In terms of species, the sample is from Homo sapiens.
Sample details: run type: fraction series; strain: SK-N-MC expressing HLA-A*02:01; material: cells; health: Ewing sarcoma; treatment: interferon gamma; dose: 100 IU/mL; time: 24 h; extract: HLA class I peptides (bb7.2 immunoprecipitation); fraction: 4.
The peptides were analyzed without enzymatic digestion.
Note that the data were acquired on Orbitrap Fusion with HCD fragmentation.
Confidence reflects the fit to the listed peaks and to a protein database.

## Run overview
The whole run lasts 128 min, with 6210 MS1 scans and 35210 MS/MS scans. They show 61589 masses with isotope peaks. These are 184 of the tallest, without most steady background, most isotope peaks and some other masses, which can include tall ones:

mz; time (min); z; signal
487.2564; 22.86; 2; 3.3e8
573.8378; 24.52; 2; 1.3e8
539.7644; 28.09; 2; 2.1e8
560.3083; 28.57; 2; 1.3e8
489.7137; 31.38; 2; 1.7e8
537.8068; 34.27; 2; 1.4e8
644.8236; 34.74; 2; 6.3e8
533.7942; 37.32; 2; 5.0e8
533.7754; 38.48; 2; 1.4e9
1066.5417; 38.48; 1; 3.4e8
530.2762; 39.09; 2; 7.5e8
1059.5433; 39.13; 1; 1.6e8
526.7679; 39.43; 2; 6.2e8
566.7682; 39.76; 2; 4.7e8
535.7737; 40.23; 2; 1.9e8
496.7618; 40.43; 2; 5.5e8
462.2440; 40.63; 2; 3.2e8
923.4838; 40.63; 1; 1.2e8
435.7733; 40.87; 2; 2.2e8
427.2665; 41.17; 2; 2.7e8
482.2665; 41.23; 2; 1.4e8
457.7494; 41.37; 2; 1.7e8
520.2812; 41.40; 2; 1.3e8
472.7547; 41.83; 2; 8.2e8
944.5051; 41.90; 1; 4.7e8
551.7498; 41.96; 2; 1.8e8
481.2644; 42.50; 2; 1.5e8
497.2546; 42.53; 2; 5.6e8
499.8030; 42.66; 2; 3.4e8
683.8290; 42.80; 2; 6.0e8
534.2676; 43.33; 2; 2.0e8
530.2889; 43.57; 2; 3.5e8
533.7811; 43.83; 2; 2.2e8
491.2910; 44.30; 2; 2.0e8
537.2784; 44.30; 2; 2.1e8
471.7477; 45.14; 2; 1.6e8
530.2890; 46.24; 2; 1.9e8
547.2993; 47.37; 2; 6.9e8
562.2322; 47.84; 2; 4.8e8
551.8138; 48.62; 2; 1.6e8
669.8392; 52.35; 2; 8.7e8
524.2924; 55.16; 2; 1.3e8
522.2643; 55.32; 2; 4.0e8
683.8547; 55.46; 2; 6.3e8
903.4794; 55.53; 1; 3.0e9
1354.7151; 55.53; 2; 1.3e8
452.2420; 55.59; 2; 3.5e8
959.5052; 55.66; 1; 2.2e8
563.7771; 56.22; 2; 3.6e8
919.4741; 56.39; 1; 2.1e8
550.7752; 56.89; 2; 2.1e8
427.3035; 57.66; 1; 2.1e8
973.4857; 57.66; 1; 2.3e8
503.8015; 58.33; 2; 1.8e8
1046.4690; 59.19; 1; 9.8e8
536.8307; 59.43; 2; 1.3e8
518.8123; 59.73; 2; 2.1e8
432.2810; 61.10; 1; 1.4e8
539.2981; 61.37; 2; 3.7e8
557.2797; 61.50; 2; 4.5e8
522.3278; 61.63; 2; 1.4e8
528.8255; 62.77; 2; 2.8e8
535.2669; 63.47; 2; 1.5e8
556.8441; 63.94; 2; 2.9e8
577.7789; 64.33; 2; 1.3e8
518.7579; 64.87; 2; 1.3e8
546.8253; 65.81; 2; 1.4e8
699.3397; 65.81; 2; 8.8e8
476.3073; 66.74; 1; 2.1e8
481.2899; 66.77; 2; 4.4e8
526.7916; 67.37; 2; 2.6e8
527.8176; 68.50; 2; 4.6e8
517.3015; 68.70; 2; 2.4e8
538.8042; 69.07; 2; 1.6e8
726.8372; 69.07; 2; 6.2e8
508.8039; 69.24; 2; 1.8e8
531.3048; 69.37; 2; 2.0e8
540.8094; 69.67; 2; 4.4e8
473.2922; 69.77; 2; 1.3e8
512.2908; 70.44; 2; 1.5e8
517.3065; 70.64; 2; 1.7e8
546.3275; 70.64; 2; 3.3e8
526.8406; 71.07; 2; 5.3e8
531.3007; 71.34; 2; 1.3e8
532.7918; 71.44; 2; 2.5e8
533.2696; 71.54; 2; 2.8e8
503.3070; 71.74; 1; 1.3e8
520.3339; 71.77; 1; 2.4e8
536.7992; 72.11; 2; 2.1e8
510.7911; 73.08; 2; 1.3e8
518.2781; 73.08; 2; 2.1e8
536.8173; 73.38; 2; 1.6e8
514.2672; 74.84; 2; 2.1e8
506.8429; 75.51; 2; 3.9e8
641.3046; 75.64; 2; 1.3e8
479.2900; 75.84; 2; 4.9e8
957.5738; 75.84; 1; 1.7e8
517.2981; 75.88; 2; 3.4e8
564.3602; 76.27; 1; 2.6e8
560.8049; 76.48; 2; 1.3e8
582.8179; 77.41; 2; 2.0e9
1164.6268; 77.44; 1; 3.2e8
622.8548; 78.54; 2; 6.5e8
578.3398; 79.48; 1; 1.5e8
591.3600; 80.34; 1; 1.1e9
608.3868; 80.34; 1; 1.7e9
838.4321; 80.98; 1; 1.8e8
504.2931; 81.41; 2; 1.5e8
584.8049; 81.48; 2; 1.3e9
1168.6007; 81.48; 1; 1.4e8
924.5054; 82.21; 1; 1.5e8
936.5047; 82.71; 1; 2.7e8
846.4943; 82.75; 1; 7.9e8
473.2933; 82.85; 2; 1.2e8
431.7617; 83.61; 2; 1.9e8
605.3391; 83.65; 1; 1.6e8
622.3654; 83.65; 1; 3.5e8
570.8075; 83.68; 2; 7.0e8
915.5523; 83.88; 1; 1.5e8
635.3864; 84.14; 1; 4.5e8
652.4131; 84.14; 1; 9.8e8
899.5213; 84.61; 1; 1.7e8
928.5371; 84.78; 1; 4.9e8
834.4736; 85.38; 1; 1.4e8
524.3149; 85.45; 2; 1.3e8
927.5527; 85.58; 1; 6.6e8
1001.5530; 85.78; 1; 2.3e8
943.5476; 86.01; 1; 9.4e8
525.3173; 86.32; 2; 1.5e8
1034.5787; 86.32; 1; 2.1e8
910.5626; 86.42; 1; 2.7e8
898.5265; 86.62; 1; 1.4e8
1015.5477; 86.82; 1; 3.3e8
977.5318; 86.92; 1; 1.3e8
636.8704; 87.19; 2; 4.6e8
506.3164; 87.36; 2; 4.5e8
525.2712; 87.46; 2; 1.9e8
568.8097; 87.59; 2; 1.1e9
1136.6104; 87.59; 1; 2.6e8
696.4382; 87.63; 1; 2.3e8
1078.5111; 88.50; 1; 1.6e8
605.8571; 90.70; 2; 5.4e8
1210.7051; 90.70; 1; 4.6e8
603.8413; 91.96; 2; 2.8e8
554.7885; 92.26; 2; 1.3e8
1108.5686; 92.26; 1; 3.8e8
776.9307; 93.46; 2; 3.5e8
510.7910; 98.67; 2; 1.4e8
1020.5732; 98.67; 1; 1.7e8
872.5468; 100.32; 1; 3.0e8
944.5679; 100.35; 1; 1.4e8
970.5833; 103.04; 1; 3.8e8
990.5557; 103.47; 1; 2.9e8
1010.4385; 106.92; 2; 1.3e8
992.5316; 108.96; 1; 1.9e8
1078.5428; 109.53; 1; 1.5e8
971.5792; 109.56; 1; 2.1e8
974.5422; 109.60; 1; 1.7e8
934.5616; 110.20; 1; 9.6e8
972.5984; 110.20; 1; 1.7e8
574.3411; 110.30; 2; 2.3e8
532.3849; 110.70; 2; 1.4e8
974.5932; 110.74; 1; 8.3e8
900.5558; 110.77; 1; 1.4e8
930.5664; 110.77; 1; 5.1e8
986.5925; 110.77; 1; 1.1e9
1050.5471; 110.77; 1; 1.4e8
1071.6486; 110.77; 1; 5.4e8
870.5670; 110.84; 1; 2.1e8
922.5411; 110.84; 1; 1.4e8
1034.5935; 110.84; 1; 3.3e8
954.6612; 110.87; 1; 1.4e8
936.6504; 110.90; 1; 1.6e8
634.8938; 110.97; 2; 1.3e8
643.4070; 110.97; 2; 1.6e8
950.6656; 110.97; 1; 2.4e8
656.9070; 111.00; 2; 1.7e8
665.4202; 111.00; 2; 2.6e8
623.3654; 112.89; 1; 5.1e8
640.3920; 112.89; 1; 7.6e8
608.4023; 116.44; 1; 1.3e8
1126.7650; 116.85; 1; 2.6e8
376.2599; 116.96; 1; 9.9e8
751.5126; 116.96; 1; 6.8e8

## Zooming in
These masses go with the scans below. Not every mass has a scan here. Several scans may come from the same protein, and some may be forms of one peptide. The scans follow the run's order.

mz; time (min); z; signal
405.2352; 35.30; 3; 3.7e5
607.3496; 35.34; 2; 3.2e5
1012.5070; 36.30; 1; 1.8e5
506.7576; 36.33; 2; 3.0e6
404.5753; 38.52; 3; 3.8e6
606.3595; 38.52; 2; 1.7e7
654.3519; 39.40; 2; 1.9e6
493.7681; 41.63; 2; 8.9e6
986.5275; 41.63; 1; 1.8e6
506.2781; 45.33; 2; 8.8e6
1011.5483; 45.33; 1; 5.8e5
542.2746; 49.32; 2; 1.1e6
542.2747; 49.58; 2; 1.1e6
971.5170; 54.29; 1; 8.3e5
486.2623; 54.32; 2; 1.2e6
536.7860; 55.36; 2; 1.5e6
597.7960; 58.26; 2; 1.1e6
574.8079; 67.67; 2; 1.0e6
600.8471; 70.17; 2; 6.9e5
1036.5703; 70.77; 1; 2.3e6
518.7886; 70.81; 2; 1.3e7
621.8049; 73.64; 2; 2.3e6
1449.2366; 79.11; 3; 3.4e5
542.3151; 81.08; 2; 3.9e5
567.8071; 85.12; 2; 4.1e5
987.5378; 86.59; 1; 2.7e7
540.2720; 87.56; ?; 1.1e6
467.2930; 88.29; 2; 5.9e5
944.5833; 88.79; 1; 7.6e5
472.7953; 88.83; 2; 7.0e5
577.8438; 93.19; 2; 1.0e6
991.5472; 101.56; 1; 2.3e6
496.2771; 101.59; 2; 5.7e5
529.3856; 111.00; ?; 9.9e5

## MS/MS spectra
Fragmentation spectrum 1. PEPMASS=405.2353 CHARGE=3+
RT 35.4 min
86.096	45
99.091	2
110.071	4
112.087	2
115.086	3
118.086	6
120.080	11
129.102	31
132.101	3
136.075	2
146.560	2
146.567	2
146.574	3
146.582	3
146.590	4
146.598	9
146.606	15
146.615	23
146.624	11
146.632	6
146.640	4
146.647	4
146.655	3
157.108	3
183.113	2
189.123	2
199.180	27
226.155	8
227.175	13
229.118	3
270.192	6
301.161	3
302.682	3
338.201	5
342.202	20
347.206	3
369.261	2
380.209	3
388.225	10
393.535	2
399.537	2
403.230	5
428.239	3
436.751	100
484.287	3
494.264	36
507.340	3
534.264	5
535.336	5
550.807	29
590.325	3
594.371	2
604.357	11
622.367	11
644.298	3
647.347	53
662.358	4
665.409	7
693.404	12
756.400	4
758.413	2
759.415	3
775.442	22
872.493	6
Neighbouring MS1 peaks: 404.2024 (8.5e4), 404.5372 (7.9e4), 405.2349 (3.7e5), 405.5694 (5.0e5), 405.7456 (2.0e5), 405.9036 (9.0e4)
What each peak is: 86.096: Imm-L/I; 112.087: Imm-R-NH3; 132.101: y1; 199.180: a2; 226.155: int PK; 227.175: b2; 229.118: int LD; 301.161: int GSR; 342.202: b3; 388.225: y7^2; 428.239: y8-NH3^2; 436.751: y8^2; 494.264: y9^2; 550.807: y10^2; 590.325: y5; 647.347: y6; 758.413: y7-NH3; 775.442: y7; 872.493: y8
First choice: LLDPKGSRQSL - 99%

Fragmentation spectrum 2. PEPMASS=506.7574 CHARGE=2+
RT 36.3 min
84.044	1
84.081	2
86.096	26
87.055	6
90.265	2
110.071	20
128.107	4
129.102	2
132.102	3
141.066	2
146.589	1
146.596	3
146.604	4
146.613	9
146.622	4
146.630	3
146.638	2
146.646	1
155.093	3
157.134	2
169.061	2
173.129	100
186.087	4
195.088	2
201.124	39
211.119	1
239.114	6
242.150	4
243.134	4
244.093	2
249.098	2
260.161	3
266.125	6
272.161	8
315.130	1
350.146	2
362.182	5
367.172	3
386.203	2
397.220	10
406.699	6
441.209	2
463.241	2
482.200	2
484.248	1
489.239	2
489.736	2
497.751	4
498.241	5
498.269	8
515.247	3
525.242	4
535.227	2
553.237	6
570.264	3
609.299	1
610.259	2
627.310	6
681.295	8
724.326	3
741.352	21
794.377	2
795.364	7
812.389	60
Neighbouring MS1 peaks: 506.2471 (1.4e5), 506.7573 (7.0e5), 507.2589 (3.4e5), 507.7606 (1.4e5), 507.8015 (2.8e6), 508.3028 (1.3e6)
What each peak is: 84.044: Imm-E-H2O; 86.096: Imm-L/I; 87.055: Imm-N; 110.071: Imm-H; 132.102: y1; 173.129: a2; 186.087: int AN; 201.124: b2; 211.119: int TH-CO; 239.114: int TH; 242.150: y2-H2O; 243.134: y2-NH3; 244.093: int NE; 260.161: y2; 266.125: int HQ; 272.161: b3; 315.130: int ANE; 367.172: int THQ; 386.203: b4; 397.220: y3; 406.699: y7^2; 441.209: b8^2; 463.241: y8^2; 482.200: int NETH; 497.751: parent-H2O^2; 498.241: parent-NH3^2; 498.269: y4; 515.247: b5; 609.299: y5-H2O; 627.310: y5; 724.326: y6-NH3; 741.352: y6; 794.377: y7-H2O; 795.364: y7-NH3; 812.389: y7
First choice: SLANETHQL - 99%

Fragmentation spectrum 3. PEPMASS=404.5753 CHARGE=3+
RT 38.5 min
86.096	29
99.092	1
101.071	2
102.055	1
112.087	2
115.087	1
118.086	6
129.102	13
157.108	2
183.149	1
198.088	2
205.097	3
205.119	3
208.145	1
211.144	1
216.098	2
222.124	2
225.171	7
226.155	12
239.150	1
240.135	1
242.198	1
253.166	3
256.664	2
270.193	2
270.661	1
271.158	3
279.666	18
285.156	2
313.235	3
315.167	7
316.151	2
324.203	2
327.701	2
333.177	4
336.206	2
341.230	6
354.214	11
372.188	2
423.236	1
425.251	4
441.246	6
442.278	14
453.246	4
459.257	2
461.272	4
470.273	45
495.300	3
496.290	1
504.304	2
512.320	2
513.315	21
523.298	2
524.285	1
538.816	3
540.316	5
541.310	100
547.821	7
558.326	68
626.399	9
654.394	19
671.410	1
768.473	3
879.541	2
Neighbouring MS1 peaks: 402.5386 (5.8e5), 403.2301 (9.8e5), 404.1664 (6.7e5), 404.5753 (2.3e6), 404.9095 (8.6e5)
What each peak is: 86.096: Imm-L/I; 101.071: Imm-Q; 102.055: Imm-E; 112.087: Imm-R-NH3; 118.086: y1; 183.149: int LP-CO; 198.088: int QS-H2O; 205.119: y2; 211.144: int LP; 216.098: int QS; 226.155: int PK; 242.198: a2; 253.166: b2-NH3; 270.193: b2; 270.661: y5-H2O^2; 271.158: b5^2; 279.666: y5^2; 313.235: a3; 315.167: y3-H2O; 316.151: y3-NH3; 324.203: b3-NH3; 327.701: b6^2; 333.177: y3; 336.206: y6^2; 341.230: b3; 354.214: int PKQ; 441.246: int PKQS; 442.278: a4; 453.246: b4-NH3; 461.272: y4; 470.273: b4; 495.300: b9-H2O^2; 504.304: b9^2; 513.315: a5; 523.298: b5-H2O; 524.285: b5-NH3; 538.816: b10-H2O^2; 540.316: y5-H2O; 541.310: b5; 547.821: b10^2; 558.326: y5; 626.399: a6; 654.394: b6; 671.410: y6; 879.541: b8
First choice: RLAEALPKQSV - 99%

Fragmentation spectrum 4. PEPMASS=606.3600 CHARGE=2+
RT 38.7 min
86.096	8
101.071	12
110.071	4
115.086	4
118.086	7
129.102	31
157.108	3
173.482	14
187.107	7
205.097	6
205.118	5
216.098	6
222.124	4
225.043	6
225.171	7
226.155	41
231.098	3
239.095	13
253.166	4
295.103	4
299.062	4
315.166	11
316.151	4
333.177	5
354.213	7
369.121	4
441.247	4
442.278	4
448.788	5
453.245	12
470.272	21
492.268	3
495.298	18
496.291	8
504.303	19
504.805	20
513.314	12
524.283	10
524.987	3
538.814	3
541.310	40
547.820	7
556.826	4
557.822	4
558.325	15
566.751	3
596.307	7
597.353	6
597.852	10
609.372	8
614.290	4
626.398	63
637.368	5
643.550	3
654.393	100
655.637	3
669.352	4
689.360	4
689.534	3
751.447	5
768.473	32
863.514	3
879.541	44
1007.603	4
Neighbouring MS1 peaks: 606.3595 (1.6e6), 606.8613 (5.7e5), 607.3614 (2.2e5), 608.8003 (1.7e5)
The same neutral mass as scan 3, in a different charge state and at about the same time. Recurring here: that scan's b6, b8, b9^2, b10^2, y1, y2, y3 and y5.
What each peak is: 86.096: Imm-L/I; 101.071: Imm-Q; 118.086: y1; 187.107: y2-H2O; 205.118: y2; 216.098: int QS; 226.155: int PK; 253.166: b2-NH3; 315.166: y3-H2O; 316.151: y3-NH3; 333.177: y3; 354.213: int PKQ; 441.247: int PKQS; 442.278: a4; 453.245: b4-NH3; 470.272: b4; 495.298: b9-H2O^2; 504.303: b9^2; 504.805: b9^2 isotope; 513.314: a5; 524.283: b5-NH3; 538.814: b10-H2O^2; 541.310: b5; 547.820: b10^2; 558.325: y5; 597.353: parent-H2O^2; 626.398: a6; 637.368: b6-NH3; 654.393: b6; 751.447: b7; 879.541: b8; 1007.603: b9
First choice: RLAEALPKQSV - 99%

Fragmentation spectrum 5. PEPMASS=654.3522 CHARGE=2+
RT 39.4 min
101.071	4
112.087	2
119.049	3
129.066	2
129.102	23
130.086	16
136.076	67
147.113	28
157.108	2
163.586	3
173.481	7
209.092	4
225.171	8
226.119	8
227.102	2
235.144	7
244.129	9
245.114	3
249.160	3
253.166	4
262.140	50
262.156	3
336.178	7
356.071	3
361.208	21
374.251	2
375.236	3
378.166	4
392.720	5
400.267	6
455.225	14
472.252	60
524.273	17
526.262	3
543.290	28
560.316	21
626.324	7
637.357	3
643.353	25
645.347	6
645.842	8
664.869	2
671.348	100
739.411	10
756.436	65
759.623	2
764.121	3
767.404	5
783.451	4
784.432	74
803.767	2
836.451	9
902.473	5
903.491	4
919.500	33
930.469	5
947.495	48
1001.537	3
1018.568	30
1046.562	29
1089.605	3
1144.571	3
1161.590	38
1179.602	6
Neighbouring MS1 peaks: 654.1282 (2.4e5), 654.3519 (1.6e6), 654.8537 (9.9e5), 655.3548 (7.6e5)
What each peak is: 101.071: Imm-Q; 112.087: Imm-R-NH3; 129.102: y1-H2O; 130.086: y1-NH3; 136.076: Imm-Y; 147.113: y1; 244.129: y2-H2O; 245.114: y2-NH3; 253.166: b2-NH3; 262.140: y2; 336.178: b6^2; 361.208: y3; 378.166: int YVD; 392.720: b7^2; 455.225: b4-NH3; 472.252: b4; 524.273: y4; 526.262: b5-NH3; 543.290: b5; 637.357: y5; 643.353: a6; 645.347: parent-H2O^2; 645.842: parent-NH3^2; 671.348: b6; 756.436: a7; 767.404: b7-NH3; 784.432: b7; 836.451: y7; 919.500: a8; 930.469: b8-NH3; 947.495: b8; 1018.568: a9; 1046.562: b9; 1144.571: b10-NH3; 1161.590: b10
First choice: RLSDAQIYVDK - 99%

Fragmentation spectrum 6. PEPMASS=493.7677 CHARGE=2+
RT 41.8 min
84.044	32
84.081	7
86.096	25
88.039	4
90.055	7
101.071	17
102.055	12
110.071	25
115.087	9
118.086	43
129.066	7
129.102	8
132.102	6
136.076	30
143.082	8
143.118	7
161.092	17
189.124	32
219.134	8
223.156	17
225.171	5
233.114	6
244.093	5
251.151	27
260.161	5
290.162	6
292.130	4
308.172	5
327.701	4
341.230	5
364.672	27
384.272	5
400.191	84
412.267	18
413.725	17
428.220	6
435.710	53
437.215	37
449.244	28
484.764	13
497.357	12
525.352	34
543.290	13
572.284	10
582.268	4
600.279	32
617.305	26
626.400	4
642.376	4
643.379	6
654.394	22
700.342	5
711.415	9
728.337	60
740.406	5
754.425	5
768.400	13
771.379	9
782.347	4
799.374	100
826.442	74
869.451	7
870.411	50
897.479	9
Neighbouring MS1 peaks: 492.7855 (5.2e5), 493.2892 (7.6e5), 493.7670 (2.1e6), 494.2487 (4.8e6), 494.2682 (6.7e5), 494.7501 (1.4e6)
What each peak is: 84.044: Imm-E-H2O; 86.096: Imm-L/I; 88.039: Imm-D; 90.055: y1; 102.055: Imm-E; 143.082: y2-H2O; 161.092: y2; 244.093: int GDA; 327.701: b6^2; 341.230: b3; 384.272: a4; 412.267: b4; 413.725: b8^2; 449.244: b9^2; 484.764: parent-H2O^2; 497.357: a5; 525.352: b5; 626.400: a6; 654.394: b6; 711.415: b7; 826.442: b8; 897.479: b9
First choice: RLAALEGDAA - 99%
Likely interfering peptide: HLGEYQAAV, charge 2, m/z 494.25; its peaks: 118.086: y1; 189.124: y2; 251.151: b2; 260.161: y3; 308.172: b3; 437.215: b4; 600.279: b5; 728.337: b6; 799.374: b7; 870.411: b8

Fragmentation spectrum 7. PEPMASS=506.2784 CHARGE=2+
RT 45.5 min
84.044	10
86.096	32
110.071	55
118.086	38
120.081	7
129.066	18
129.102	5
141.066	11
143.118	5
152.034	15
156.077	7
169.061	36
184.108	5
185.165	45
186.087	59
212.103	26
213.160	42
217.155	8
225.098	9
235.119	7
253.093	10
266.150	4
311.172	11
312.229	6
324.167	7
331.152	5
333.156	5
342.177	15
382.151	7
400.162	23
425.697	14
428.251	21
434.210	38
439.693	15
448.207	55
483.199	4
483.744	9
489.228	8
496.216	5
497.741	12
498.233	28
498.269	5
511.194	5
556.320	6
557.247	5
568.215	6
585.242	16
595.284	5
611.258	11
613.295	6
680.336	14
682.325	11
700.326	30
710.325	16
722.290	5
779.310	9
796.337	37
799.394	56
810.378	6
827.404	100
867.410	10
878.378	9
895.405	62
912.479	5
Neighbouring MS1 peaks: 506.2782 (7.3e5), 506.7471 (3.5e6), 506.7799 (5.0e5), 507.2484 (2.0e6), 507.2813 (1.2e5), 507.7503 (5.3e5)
What each peak is: 86.096: Imm-L/I; 110.071: Imm-H; 118.086: y1; 185.165: a2; 213.160: b2; 312.229: b3; 324.167: y3-H2O; 342.177: y3; 498.269: y5; 595.284: y6-H2O; 613.295: y6; 700.326: y7; 799.394: y8; 912.479: y9
First choice: VLVSDGVHSV - 99%
Likely interfering peptide: GQFDHPNVV, charge 2, m/z 506.75; its peaks: 186.087: b2; 217.155: y2; 333.156: b3; 428.251: y4; 585.242: b5; 680.336: y6; 796.337: b7; 827.404: y7; 895.405: b8

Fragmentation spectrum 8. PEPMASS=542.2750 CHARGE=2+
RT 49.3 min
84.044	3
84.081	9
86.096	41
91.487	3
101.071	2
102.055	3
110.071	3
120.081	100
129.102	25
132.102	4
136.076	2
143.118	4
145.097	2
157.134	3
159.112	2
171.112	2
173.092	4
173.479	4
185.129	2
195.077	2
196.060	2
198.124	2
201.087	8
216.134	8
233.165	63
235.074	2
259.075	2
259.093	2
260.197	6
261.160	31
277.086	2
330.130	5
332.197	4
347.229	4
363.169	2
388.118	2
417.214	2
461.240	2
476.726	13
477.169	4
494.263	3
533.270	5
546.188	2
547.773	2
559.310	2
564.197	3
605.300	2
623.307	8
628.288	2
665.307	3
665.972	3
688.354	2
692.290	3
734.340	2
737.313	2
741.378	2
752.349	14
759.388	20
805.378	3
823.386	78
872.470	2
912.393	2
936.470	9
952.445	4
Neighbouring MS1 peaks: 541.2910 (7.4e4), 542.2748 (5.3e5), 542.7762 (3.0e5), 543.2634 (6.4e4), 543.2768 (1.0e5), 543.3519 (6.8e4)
What each peak is: 84.044: Imm-E-H2O; 84.081: Imm-K-NH3; 86.096: Imm-L/I; 102.055: Imm-E; 120.081: Imm-F; 132.102: y1; 157.134: int LA-CO; 173.092: int AE-CO; 185.129: int LA; 198.124: int SK-H2O; 201.087: int AE; 216.134: int SK; 233.165: a2; 235.074: int M[+15.9949]S; 259.075: int EM[+15.9949]-H2O; 259.093: int EE; 260.197: y2; 261.160: b2; 277.086: int EM[+15.9949]; 330.130: int AEE; 332.197: b3; 347.229: y3; 363.169: int M[+15.9949]SK; 461.240: b4; 476.726: b8^2; 477.169: int AEEM[+15.9949]; 494.263: y4; 533.270: parent-H2O^2; 559.310: y5-CH4SO; 605.300: y5-H2O; 623.307: y5; 688.354: y6-CH4SO; 734.340: y6-H2O; 737.313: b6; 752.349: y6; 759.388: y7-CH4SO; 805.378: y7-H2O; 823.386: y7; 872.470: y8-CH4SO; 936.470: y8; 952.445: b8
First choice: FLAEEM[+15.9949]SKL - 99%

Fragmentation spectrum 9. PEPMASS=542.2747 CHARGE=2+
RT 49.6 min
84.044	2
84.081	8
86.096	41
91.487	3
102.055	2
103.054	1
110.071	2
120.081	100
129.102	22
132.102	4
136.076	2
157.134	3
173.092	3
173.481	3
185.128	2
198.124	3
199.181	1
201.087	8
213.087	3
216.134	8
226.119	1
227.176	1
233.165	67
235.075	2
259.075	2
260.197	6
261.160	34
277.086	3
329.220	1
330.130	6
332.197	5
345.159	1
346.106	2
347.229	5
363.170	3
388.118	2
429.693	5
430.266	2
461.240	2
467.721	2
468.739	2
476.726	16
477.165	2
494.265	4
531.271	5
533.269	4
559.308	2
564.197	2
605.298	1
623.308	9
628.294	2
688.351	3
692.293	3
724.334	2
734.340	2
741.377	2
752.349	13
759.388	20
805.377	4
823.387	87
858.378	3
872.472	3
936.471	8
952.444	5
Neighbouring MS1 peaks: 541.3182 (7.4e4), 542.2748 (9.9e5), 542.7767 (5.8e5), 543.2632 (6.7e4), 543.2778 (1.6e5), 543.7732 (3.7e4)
Same precursor as scan 8 and at about the same time. Shared peaks include that scan's y1, y2, y3, y4, y5, y6, y7 and y8.
What each peak is: 84.044: Imm-E-H2O; 84.081: Imm-K-NH3; 86.096: Imm-L/I; 102.055: Imm-E; 120.081: Imm-F; 132.102: y1; 157.134: int LA-CO; 173.092: int AE-CO; 185.128: int LA; 198.124: int SK-H2O; 201.087: int AE; 216.134: int SK; 233.165: a2; 235.075: int M[+15.9949]S; 259.075: int EM[+15.9949]-H2O; 260.197: y2; 261.160: b2; 277.086: int EM[+15.9949]; 329.220: y3-H2O; 330.130: int AEE; 332.197: b3; 345.159: int M[+15.9949]SK-H2O; 347.229: y3; 363.170: int M[+15.9949]SK; 430.266: y4-CH4SO; 461.240: b4; 467.721: b8-H2O^2; 468.739: y8^2; 476.726: b8^2; 477.165: int AEEM[+15.9949]; 494.265: y4; 533.269: parent-H2O^2; 559.308: y5-CH4SO; 605.298: y5-H2O; 623.308: y5; 688.351: y6-CH4SO; 734.340: y6-H2O; 752.349: y6; 759.388: y7-CH4SO; 805.377: y7-H2O; 823.387: y7; 872.472: y8-CH4SO; 936.471: y8; 952.444: b8
First choice: FLAEEM[+15.9949]SKL - 99%

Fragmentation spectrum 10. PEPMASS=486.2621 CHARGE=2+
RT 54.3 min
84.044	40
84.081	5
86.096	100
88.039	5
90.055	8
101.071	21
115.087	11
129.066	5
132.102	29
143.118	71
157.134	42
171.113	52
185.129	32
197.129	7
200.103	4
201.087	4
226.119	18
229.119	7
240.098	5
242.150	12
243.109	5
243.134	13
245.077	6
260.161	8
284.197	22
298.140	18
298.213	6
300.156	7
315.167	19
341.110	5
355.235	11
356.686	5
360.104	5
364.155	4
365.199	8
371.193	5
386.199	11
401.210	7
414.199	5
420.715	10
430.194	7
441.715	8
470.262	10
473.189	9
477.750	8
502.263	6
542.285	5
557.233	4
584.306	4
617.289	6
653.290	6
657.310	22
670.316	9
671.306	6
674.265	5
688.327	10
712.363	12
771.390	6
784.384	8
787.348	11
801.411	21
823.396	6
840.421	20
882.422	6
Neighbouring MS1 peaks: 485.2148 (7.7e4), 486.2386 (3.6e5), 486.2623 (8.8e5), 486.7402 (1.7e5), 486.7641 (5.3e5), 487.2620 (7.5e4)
What each peak is: 84.044: Imm-Q-NH3; 86.096: Imm-L/I; 88.039: Imm-D; 101.071: Imm-Q; 132.102: y1; 143.118: a2; 171.113: b2; 242.150: y2-H2O; 243.109: int NQ; 243.134: y2-NH3; 260.161: y2; 284.197: b3; 300.156: int LAD; 355.235: b4; 371.193: y3-NH3; 414.199: int LADN; 470.262: b5; 477.750: parent-NH3^2; 502.263: y4; 584.306: b6; 617.289: y5; 670.316: y6-H2O; 671.306: y6-NH3; 688.327: y6; 712.363: b7; 784.384: y7-NH3; 801.411: y7; 823.396: b8-NH3; 840.421: b8
First choice: AVLADNQQL - 99%
Likely interfering peptide: ALIDEDPQA, charge 2, m/z 486.24; its peaks: 90.055: y1; 185.129: b2; 298.213: b3; 315.167: y3; 430.194: y4; 542.285: b5; 657.310: b6; 674.265: y6; 787.348: y7; 882.422: b8

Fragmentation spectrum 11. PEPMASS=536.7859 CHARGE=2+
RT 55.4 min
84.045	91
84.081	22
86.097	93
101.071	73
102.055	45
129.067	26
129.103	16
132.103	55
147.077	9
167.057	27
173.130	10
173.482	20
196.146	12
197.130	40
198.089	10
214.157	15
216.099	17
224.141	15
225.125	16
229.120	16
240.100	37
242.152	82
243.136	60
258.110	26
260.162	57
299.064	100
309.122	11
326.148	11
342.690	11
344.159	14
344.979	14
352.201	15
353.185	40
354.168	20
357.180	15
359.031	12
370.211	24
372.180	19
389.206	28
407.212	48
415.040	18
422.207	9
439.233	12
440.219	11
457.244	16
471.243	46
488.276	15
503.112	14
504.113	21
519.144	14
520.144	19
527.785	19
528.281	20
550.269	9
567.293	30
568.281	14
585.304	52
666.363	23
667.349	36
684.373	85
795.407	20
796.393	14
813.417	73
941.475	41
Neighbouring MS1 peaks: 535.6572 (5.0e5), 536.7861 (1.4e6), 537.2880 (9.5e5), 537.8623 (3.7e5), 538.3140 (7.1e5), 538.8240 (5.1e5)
What each peak is: 84.045: Imm-E-H2O; 86.097: Imm-L/I; 101.071: a1; 102.055: Imm-E; 132.103: y1; 198.089: int QS-H2O; 214.157: a2; 216.099: int QS; 224.141: b2-H2O; 225.125: b2-NH3; 229.120: int VE; 240.100: int EQ-H2O; 242.152: b2; 243.136: y2-NH3; 258.110: int EQ; 260.162: y2; 326.148: int QSQ-H2O; 344.159: int QSQ; 352.201: b3-H2O; 353.185: b3-NH3; 357.180: int QVE; 370.211: b3; 372.180: y3-NH3; 389.206: y3; 439.233: b4-H2O; 440.219: b4-NH3; 457.244: b4; 488.276: y4; 527.785: parent-H2O^2; 528.281: parent-NH3^2; 567.293: b5-H2O; 568.281: b5-NH3; 585.304: b5; 666.363: b6-H2O; 667.349: b6-NH3; 684.373: b6; 795.407: b7-H2O; 796.393: b7-NH3; 813.417: b7; 941.475: b8
First choice: QLQSQVEQL - 99%

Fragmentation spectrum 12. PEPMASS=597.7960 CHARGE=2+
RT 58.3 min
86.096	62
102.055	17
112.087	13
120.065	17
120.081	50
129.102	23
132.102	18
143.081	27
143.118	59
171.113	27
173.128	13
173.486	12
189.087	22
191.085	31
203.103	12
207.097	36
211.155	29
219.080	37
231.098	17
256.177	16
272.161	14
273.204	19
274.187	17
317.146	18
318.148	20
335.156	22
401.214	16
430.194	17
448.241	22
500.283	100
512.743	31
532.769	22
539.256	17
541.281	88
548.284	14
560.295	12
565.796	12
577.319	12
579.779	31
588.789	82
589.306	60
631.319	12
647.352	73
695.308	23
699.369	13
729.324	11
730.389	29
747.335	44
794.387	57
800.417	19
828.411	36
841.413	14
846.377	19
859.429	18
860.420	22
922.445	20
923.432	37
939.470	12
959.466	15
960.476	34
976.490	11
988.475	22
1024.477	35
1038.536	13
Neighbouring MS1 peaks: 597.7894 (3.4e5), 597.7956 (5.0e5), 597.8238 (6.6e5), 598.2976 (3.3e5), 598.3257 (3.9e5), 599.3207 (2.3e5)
What each peak is: 86.096: Imm-L/I; 102.055: Imm-E; 112.087: Imm-R-NH3; 120.081: Imm-F; 143.118: a2; 171.113: b2; 256.177: y2-H2O; 272.161: b3; 274.187: y2; 500.283: y4; 512.743: y8^2; 539.256: b9^2; 565.796: parent-CH4SO^2; 588.789: parent-H2O^2; 647.352: y5; 695.308: b6; 730.389: y6-CH4SO; 794.387: y6; 859.429: y7-CH4SO; 923.432: y7; 960.476: y8-CH4SO; 1024.477: y8
First choice: GLTEM[+15.9949]FPERV - 99%

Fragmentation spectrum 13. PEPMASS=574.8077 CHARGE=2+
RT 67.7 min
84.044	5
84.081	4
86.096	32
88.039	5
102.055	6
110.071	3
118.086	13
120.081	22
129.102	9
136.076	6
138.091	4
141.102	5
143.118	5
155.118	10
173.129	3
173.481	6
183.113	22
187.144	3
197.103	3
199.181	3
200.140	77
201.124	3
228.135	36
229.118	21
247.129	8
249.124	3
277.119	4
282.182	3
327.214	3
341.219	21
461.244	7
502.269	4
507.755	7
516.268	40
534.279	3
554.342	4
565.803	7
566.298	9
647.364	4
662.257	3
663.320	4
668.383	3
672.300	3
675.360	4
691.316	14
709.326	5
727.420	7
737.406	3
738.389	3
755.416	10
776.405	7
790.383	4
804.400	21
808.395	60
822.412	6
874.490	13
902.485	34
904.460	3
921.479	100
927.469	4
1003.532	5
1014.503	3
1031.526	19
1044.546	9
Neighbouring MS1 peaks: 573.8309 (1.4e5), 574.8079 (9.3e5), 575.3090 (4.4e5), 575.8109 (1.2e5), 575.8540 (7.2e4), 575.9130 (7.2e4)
What each peak is: 84.044: Imm-E-H2O; 86.096: Imm-L/I; 102.055: Imm-E; 118.086: y1; 120.081: Imm-F; 200.140: a2; 228.135: b2; 229.118: y2-H2O; 247.129: y2; 249.124: int FE-CO; 277.119: int FE; 327.214: int LGR; 341.219: b3; 461.244: y8^2; 507.755: b9-NH3^2; 516.268: b9^2; 554.342: b5; 565.803: parent-H2O^2; 566.298: parent-NH3^2; 668.383: b6; 727.420: a7; 737.406: b7-H2O; 738.389: b7-NH3; 755.416: b7; 790.383: y7-H2O; 808.395: y7; 874.490: a8; 902.485: b8; 904.460: y8-NH3; 921.479: y8; 1003.532: a9; 1014.503: b9-NH3; 1031.526: b9
First choice: NLLGRNSFEV - 99%

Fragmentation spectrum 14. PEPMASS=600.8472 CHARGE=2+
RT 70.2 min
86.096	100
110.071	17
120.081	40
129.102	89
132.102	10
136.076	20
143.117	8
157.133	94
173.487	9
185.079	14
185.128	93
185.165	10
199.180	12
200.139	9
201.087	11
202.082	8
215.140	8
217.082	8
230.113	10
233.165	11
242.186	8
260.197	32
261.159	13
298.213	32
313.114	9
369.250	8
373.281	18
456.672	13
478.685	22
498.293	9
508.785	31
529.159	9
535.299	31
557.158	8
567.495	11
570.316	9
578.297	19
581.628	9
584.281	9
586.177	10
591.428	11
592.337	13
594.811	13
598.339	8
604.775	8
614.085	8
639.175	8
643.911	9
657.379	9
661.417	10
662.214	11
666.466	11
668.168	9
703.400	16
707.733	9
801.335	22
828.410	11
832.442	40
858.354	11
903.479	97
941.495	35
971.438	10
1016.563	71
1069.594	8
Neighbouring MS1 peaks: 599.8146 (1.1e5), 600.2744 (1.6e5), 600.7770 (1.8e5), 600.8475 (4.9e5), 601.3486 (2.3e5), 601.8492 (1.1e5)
What each peak is: 86.096: Imm-L/I; 132.102: y1; 157.133: a2; 185.128: b2; 201.087: int AE; 202.082: int NS; 217.082: int SE; 242.186: y2-H2O; 260.197: y2; 298.213: b3; 369.250: b4; 373.281: y3; 498.293: b5; 508.785: y9^2; 535.299: b10^2; 592.337: parent-NH3^2; 703.400: y6; 828.410: b8; 832.442: y7; 903.479: y8; 941.495: b9; 1016.563: y9; 1069.594: b10
First choice: ALLAENSELKL - 99%

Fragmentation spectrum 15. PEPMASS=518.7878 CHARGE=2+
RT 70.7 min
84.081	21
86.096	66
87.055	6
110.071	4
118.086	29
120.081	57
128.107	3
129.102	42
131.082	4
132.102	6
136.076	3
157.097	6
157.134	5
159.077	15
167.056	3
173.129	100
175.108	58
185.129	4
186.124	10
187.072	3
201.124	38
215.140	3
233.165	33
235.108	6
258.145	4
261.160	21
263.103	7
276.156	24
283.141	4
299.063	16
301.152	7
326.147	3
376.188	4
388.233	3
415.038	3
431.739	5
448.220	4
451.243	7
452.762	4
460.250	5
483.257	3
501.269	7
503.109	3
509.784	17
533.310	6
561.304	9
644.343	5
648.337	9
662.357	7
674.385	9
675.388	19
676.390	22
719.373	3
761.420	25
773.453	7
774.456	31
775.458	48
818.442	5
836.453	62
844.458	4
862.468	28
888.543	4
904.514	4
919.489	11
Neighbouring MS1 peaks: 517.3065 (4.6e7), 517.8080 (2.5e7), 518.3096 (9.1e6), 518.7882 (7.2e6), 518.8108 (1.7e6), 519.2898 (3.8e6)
What each peak is: 84.081: Imm-K-NH3; 86.096: Imm-L/I; 118.086: y1; 120.081: Imm-F; 131.082: int TG-CO; 157.097: y2-H2O; 159.077: int TG; 173.129: a2; 175.108: y2; 186.124: int GK; 201.124: b2; 215.140: int LT; 233.165: int FL-CO; 235.108: int DF-CO; 258.145: b3; 261.160: int FL; 263.103: int DF; 276.156: y3; 301.152: int GKD; 376.188: int DFL; 431.739: b8^2; 448.220: int GKDF; 451.243: b9-H2O^2; 460.250: b9^2; 483.257: b5-H2O; 501.269: b5; 509.784: parent-H2O^2; 648.337: b6; 761.420: b7; 818.442: y8-H2O; 836.453: y8; 844.458: b8-H2O; 862.468: b8; 919.489: b9
First choice: SLGKDFLTGV - 99%

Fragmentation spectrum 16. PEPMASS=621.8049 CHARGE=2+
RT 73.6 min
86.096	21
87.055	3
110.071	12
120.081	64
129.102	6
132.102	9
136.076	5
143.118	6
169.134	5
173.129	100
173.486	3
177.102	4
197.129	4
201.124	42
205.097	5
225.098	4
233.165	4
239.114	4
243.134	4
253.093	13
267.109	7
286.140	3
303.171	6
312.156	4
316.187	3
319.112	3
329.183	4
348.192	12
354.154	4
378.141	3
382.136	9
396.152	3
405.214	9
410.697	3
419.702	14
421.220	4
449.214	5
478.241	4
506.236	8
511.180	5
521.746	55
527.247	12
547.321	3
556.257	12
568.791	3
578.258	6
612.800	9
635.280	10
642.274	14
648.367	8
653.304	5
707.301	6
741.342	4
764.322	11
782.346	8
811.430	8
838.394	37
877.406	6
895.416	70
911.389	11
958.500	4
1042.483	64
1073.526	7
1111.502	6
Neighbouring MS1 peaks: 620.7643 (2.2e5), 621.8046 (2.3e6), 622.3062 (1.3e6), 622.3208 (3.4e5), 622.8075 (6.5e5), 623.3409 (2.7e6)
What each peak is: 86.096: Imm-L/I; 110.071: Imm-H; 120.081: Imm-F; 132.102: y1; 169.134: int PV-CO; 173.129: a2; 177.102: int FG-CO; 197.129: int PV; 201.124: b2; 205.097: int FG; 225.098: int DH-CO; 239.114: int HE-CO; 243.134: y2-H2O; 253.093: int DH; 267.109: int HE; 312.156: int PVD; 348.192: b3; 378.141: int HEE-H2O; 382.136: int DHE; 396.152: int HEE; 405.214: b4; 410.697: y7-H2O^2; 419.702: y7^2; 449.214: int PVDH; 511.180: int DHEE; 521.746: y9^2; 527.247: y4; 556.257: b10^2; 578.258: int PVDHE; 612.800: parent-H2O^2; 642.274: y5; 707.301: int PVDHEE; 741.342: y6; 838.394: y7; 877.406: y8-H2O; 895.416: y8; 1042.483: y9; 1111.502: b10
First choice: SLFGPVDHEEL - 99%

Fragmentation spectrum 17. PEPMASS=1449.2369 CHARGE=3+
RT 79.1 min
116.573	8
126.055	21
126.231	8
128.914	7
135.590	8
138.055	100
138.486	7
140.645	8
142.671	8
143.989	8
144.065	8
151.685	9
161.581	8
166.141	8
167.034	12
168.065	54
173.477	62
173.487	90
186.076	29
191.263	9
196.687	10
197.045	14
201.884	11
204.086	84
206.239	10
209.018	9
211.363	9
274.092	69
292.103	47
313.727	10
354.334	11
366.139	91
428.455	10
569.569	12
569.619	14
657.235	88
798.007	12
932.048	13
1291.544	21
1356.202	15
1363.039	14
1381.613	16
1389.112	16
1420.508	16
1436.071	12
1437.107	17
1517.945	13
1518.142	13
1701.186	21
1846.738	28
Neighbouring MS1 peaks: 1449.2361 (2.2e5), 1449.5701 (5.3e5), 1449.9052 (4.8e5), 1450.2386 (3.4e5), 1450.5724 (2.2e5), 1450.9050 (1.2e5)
What each peak is: none made
First choice: not identified

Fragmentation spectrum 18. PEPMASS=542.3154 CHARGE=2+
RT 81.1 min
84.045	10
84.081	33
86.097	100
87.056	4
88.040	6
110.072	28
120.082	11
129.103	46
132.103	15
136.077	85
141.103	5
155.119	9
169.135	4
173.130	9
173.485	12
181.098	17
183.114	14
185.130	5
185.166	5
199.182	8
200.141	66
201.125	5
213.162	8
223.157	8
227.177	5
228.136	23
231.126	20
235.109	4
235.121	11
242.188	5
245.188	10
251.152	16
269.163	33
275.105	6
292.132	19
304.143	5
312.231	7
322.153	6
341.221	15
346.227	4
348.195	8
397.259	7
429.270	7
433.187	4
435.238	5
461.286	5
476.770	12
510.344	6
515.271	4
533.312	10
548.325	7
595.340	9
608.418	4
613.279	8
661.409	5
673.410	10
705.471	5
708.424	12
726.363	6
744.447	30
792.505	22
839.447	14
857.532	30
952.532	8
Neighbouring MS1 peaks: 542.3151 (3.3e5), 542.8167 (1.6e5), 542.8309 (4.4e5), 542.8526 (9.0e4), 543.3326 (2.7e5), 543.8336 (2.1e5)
What each peak is: 84.045: Imm-Q-NH3; 86.097: Imm-L/I; 110.072: Imm-H; 132.103: y1; 136.077: Imm-Y; 227.177: y2-H2O; 245.188: y2; 275.105: b2-NH3; 292.132: b2; 304.143: int SPH-H2O; 322.153: int SPH; 435.238: int SPHL; 476.770: b8^2; 533.312: parent-H2O^2; 608.418: y5; 613.279: b5; 705.471: y6; 726.363: b6; 792.505: y7; 839.447: b7; 952.532: b8
First choice: YQSPHLLLL - 99%
Likely interfering peptide: NLLAYLKHL, charge 2, m/z 542.83; its peaks: 228.136: b2; 269.163: y2; 341.221: b3; 397.259: y3; 510.344: y4; 673.410: y5; 744.447: y6; 857.532: y7

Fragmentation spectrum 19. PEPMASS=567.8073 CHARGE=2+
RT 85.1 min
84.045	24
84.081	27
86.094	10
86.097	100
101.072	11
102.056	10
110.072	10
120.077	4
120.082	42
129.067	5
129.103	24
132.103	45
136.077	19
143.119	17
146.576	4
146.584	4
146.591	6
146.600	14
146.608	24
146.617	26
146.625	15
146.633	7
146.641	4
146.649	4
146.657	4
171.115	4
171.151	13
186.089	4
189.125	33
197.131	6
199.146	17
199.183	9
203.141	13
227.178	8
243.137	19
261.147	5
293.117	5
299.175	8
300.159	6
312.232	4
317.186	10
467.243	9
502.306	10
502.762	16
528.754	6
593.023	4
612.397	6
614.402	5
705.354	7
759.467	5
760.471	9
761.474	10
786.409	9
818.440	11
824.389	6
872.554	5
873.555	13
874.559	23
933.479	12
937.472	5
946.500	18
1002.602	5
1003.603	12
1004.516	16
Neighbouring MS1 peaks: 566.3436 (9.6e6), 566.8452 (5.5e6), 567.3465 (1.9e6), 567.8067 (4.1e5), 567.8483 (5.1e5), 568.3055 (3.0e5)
What each peak is: 84.045: Imm-E-H2O; 86.097: Imm-L/I; 101.072: Imm-Q; 102.056: Imm-E; 132.103: y1; 136.077: Imm-Y; 171.115: y2-H2O; 189.125: y2; 199.183: a2; 227.178: b2; 299.175: y3-H2O; 300.159: y3-NH3; 317.186: y3; 705.354: b6; 818.440: b7; 946.500: b8
First choice: ILYEEGIQGL - 99%
Likely interfering peptide: VVISSDGQFAL, charge 2, m/z 568.30; its peaks: 199.146: b2; 203.141: y2; 312.232: b3; 786.409: b8; 824.389: y8; 933.479: b9; 937.472: y9; 1004.516: b10

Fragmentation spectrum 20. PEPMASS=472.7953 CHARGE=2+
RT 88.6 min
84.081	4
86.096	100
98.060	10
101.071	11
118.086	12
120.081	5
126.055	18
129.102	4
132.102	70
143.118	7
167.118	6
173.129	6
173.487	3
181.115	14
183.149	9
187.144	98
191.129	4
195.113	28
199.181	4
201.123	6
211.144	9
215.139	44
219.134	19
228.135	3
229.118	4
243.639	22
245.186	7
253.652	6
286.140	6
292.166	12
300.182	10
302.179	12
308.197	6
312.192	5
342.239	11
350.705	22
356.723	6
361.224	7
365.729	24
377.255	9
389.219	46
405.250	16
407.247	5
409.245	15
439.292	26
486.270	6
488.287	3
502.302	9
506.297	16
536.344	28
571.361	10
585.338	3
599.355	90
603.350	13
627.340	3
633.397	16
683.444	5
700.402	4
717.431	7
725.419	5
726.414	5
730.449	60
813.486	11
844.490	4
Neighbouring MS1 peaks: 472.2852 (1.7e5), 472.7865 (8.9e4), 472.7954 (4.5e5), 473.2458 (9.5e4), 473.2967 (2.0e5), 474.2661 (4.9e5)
What each peak is: 86.096: Imm-L/I; 132.102: y1; 183.149: a2; 211.144: b2; 245.186: y2; 292.166: int PPP; 308.197: int PPL; 312.192: b3; 342.239: y3; 389.219: int PPPP; 405.250: int PPPL; 409.245: b4; 439.292: y4; 488.287: b5-H2O; 502.302: int PPPPL; 506.297: b5; 536.344: y5; 585.338: b6-H2O; 603.350: b6; 633.397: y6; 700.402: b7; 813.486: b8
First choice: LPTPPPPLL - 98%

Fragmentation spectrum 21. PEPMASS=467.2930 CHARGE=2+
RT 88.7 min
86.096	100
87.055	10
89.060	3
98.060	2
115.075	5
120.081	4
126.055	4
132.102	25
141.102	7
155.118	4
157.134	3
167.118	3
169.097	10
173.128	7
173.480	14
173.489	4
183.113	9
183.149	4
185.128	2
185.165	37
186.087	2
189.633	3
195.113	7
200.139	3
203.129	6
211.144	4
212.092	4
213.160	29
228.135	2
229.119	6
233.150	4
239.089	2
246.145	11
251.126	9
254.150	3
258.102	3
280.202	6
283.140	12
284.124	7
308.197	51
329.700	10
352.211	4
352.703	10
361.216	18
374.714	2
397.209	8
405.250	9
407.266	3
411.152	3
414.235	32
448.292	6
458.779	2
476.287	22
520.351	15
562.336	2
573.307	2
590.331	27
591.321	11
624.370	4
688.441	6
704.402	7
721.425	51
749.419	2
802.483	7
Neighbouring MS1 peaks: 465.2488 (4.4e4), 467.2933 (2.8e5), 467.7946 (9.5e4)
What each peak is: none made
First choice: no confident match

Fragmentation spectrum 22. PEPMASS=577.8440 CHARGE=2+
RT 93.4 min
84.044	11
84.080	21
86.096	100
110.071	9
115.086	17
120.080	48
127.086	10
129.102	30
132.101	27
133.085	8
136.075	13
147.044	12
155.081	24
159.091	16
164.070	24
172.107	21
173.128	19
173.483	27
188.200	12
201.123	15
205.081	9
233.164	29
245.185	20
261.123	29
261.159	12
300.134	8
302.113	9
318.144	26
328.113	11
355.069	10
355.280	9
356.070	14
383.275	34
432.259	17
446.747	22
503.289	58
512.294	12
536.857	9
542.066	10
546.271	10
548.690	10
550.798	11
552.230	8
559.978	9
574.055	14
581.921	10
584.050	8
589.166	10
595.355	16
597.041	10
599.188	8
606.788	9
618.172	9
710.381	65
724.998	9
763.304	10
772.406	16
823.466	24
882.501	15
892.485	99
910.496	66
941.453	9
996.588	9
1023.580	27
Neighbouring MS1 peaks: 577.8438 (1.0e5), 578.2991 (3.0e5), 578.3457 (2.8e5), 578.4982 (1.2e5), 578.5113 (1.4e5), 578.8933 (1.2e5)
What each peak is: 86.096: Imm-L/I; 132.101: y1; 173.128: int LS-CO; 201.123: int LS; 245.185: y2; 328.113: int PDD; 355.280: a3; 383.275: b3; 446.747: b8-H2O^2; 503.289: b9-H2O^2; 512.294: b9^2; 595.355: b5; 710.381: b6; 772.406: y7; 823.466: b7; 882.501: a8; 892.485: b8-H2O; 910.496: b8; 1023.580: b9
First choice: RLIPDDLSLL - 99%

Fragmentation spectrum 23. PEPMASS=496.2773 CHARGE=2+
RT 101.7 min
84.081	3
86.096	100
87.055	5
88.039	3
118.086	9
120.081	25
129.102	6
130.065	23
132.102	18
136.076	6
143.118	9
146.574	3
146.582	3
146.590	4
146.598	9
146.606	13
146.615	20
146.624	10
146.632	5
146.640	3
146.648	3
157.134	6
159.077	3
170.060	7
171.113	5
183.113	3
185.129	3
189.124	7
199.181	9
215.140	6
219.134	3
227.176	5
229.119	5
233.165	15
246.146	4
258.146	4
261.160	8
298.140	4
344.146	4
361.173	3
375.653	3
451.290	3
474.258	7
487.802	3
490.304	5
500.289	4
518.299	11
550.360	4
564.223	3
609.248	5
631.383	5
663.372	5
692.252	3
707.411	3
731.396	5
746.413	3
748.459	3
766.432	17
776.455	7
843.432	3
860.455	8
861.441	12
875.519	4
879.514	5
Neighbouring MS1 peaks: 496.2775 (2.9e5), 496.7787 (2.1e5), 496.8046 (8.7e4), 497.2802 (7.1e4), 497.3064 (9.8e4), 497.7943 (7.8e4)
What each peak is: 86.096: Imm-L/I; 87.055: Imm-N; 88.039: Imm-D; 120.081: Imm-F; 132.102: y1; 159.077: int TG; 215.140: int LT; 229.119: y2-NH3; 233.165: a2; 246.146: y2; 258.146: int TGV; 261.160: b2; 344.146: y3-NH3; 361.173: y3; 474.258: y4; 490.304: a5; 500.289: b5-H2O; 518.299: b5; 631.383: b6; 731.396: y7; 746.413: b7; 843.432: b8-NH3; 860.455: b8
First choice: FLTGVLDNL - 99%

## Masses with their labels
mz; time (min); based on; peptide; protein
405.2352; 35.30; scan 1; LLDPKGSRQSL; KIF13A
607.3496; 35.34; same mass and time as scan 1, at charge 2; LLDPKGSRQSL; KIF13A
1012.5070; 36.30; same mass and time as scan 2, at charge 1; SLANETHQL; TNIP2
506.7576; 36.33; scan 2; SLANETHQL; TNIP2
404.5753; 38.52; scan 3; RLAEALPKQSV; BTF3
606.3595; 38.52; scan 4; RLAEALPKQSV; BTF3
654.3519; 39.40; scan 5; RLSDAQIYVDK; IFIT3
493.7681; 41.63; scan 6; RLAALEGDAA; TNIP2
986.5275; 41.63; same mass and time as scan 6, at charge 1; RLAALEGDAA; TNIP2
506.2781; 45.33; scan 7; VLVSDGVHSV; CELSR2
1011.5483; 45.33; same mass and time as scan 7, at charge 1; VLVSDGVHSV; CELSR2
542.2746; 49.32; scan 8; FLAEEM[+15.9949]SKL; KIF13A
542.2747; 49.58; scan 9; FLAEEM[+15.9949]SKL; KIF13A
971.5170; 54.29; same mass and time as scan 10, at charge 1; AVLADNQQL; ATF6B
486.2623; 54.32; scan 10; AVLADNQQL; ATF6B
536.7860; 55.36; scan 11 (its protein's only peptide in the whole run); QLQSQVEQL; MAFA (rests on one peptide)
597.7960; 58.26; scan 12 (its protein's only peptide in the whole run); GLTEM[+15.9949]FPERV; TOMM22 (rests on one peptide)
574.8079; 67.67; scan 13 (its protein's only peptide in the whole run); NLLGRNSFEV; TP53 (rests on one peptide)
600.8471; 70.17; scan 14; ALLAENSELKL; ATF6B
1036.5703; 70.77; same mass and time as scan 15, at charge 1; SLGKDFLTGV; CASP4
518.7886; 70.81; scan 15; SLGKDFLTGV; CASP4
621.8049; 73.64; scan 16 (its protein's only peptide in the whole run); SLFGPVDHEEL; CDKN1C (rests on one peptide)
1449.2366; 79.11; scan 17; unknown; -
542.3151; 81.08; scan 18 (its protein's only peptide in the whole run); YQSPHLLLL; RADIL (rests on one peptide)
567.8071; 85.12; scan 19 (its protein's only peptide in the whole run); ILYEEGIQGL; SLC25A26 (rests on one peptide)
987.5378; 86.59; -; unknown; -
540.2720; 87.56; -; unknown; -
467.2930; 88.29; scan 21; unknown; -
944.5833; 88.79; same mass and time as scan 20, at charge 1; LPTPPPPLL; CELSR2
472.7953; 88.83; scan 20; LPTPPPPLL; CELSR2
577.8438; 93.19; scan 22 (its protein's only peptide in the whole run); RLIPDDLSLL; NFATC2IP (rests on one peptide)
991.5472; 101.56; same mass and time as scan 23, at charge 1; FLTGVLDNL; CASP4
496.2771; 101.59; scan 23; FLTGVLDNL; CASP4
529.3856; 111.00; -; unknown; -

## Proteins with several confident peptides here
- Scans 1, 8 and 9: 2 peptides of Kinesin-like protein KIF13A (KIF13A, Q9H1H9). These scans cover residues 160-170 and 694-702 of its 1805 residues.
- Scans 2 and 6: 2 peptides of TNFAIP3-interacting protein 2 (TNIP2, Q8NFZ5). These scans cover residues 51-60 and 146-154 of its 429 residues.
- Scans 7 and 20: 2 peptides of Cadherin EGF LAG seven-pass G-type receptor 2 (CELSR2, Q9HCU4). These scans cover residues 10-18 and 1100-1109 of its 2923 residues.
- Scans 10 and 14: 2 peptides of Cyclic AMP-dependent transcription factor ATF-6 beta (ATF6B, Q99941). These scans cover residues 359-367 and 380-390 of its 703 residues.
- Scans 15 and 23: 2 peptides of Caspase-4 (CASP4, P49662). These scans cover residues 16-29 of its 377 residues.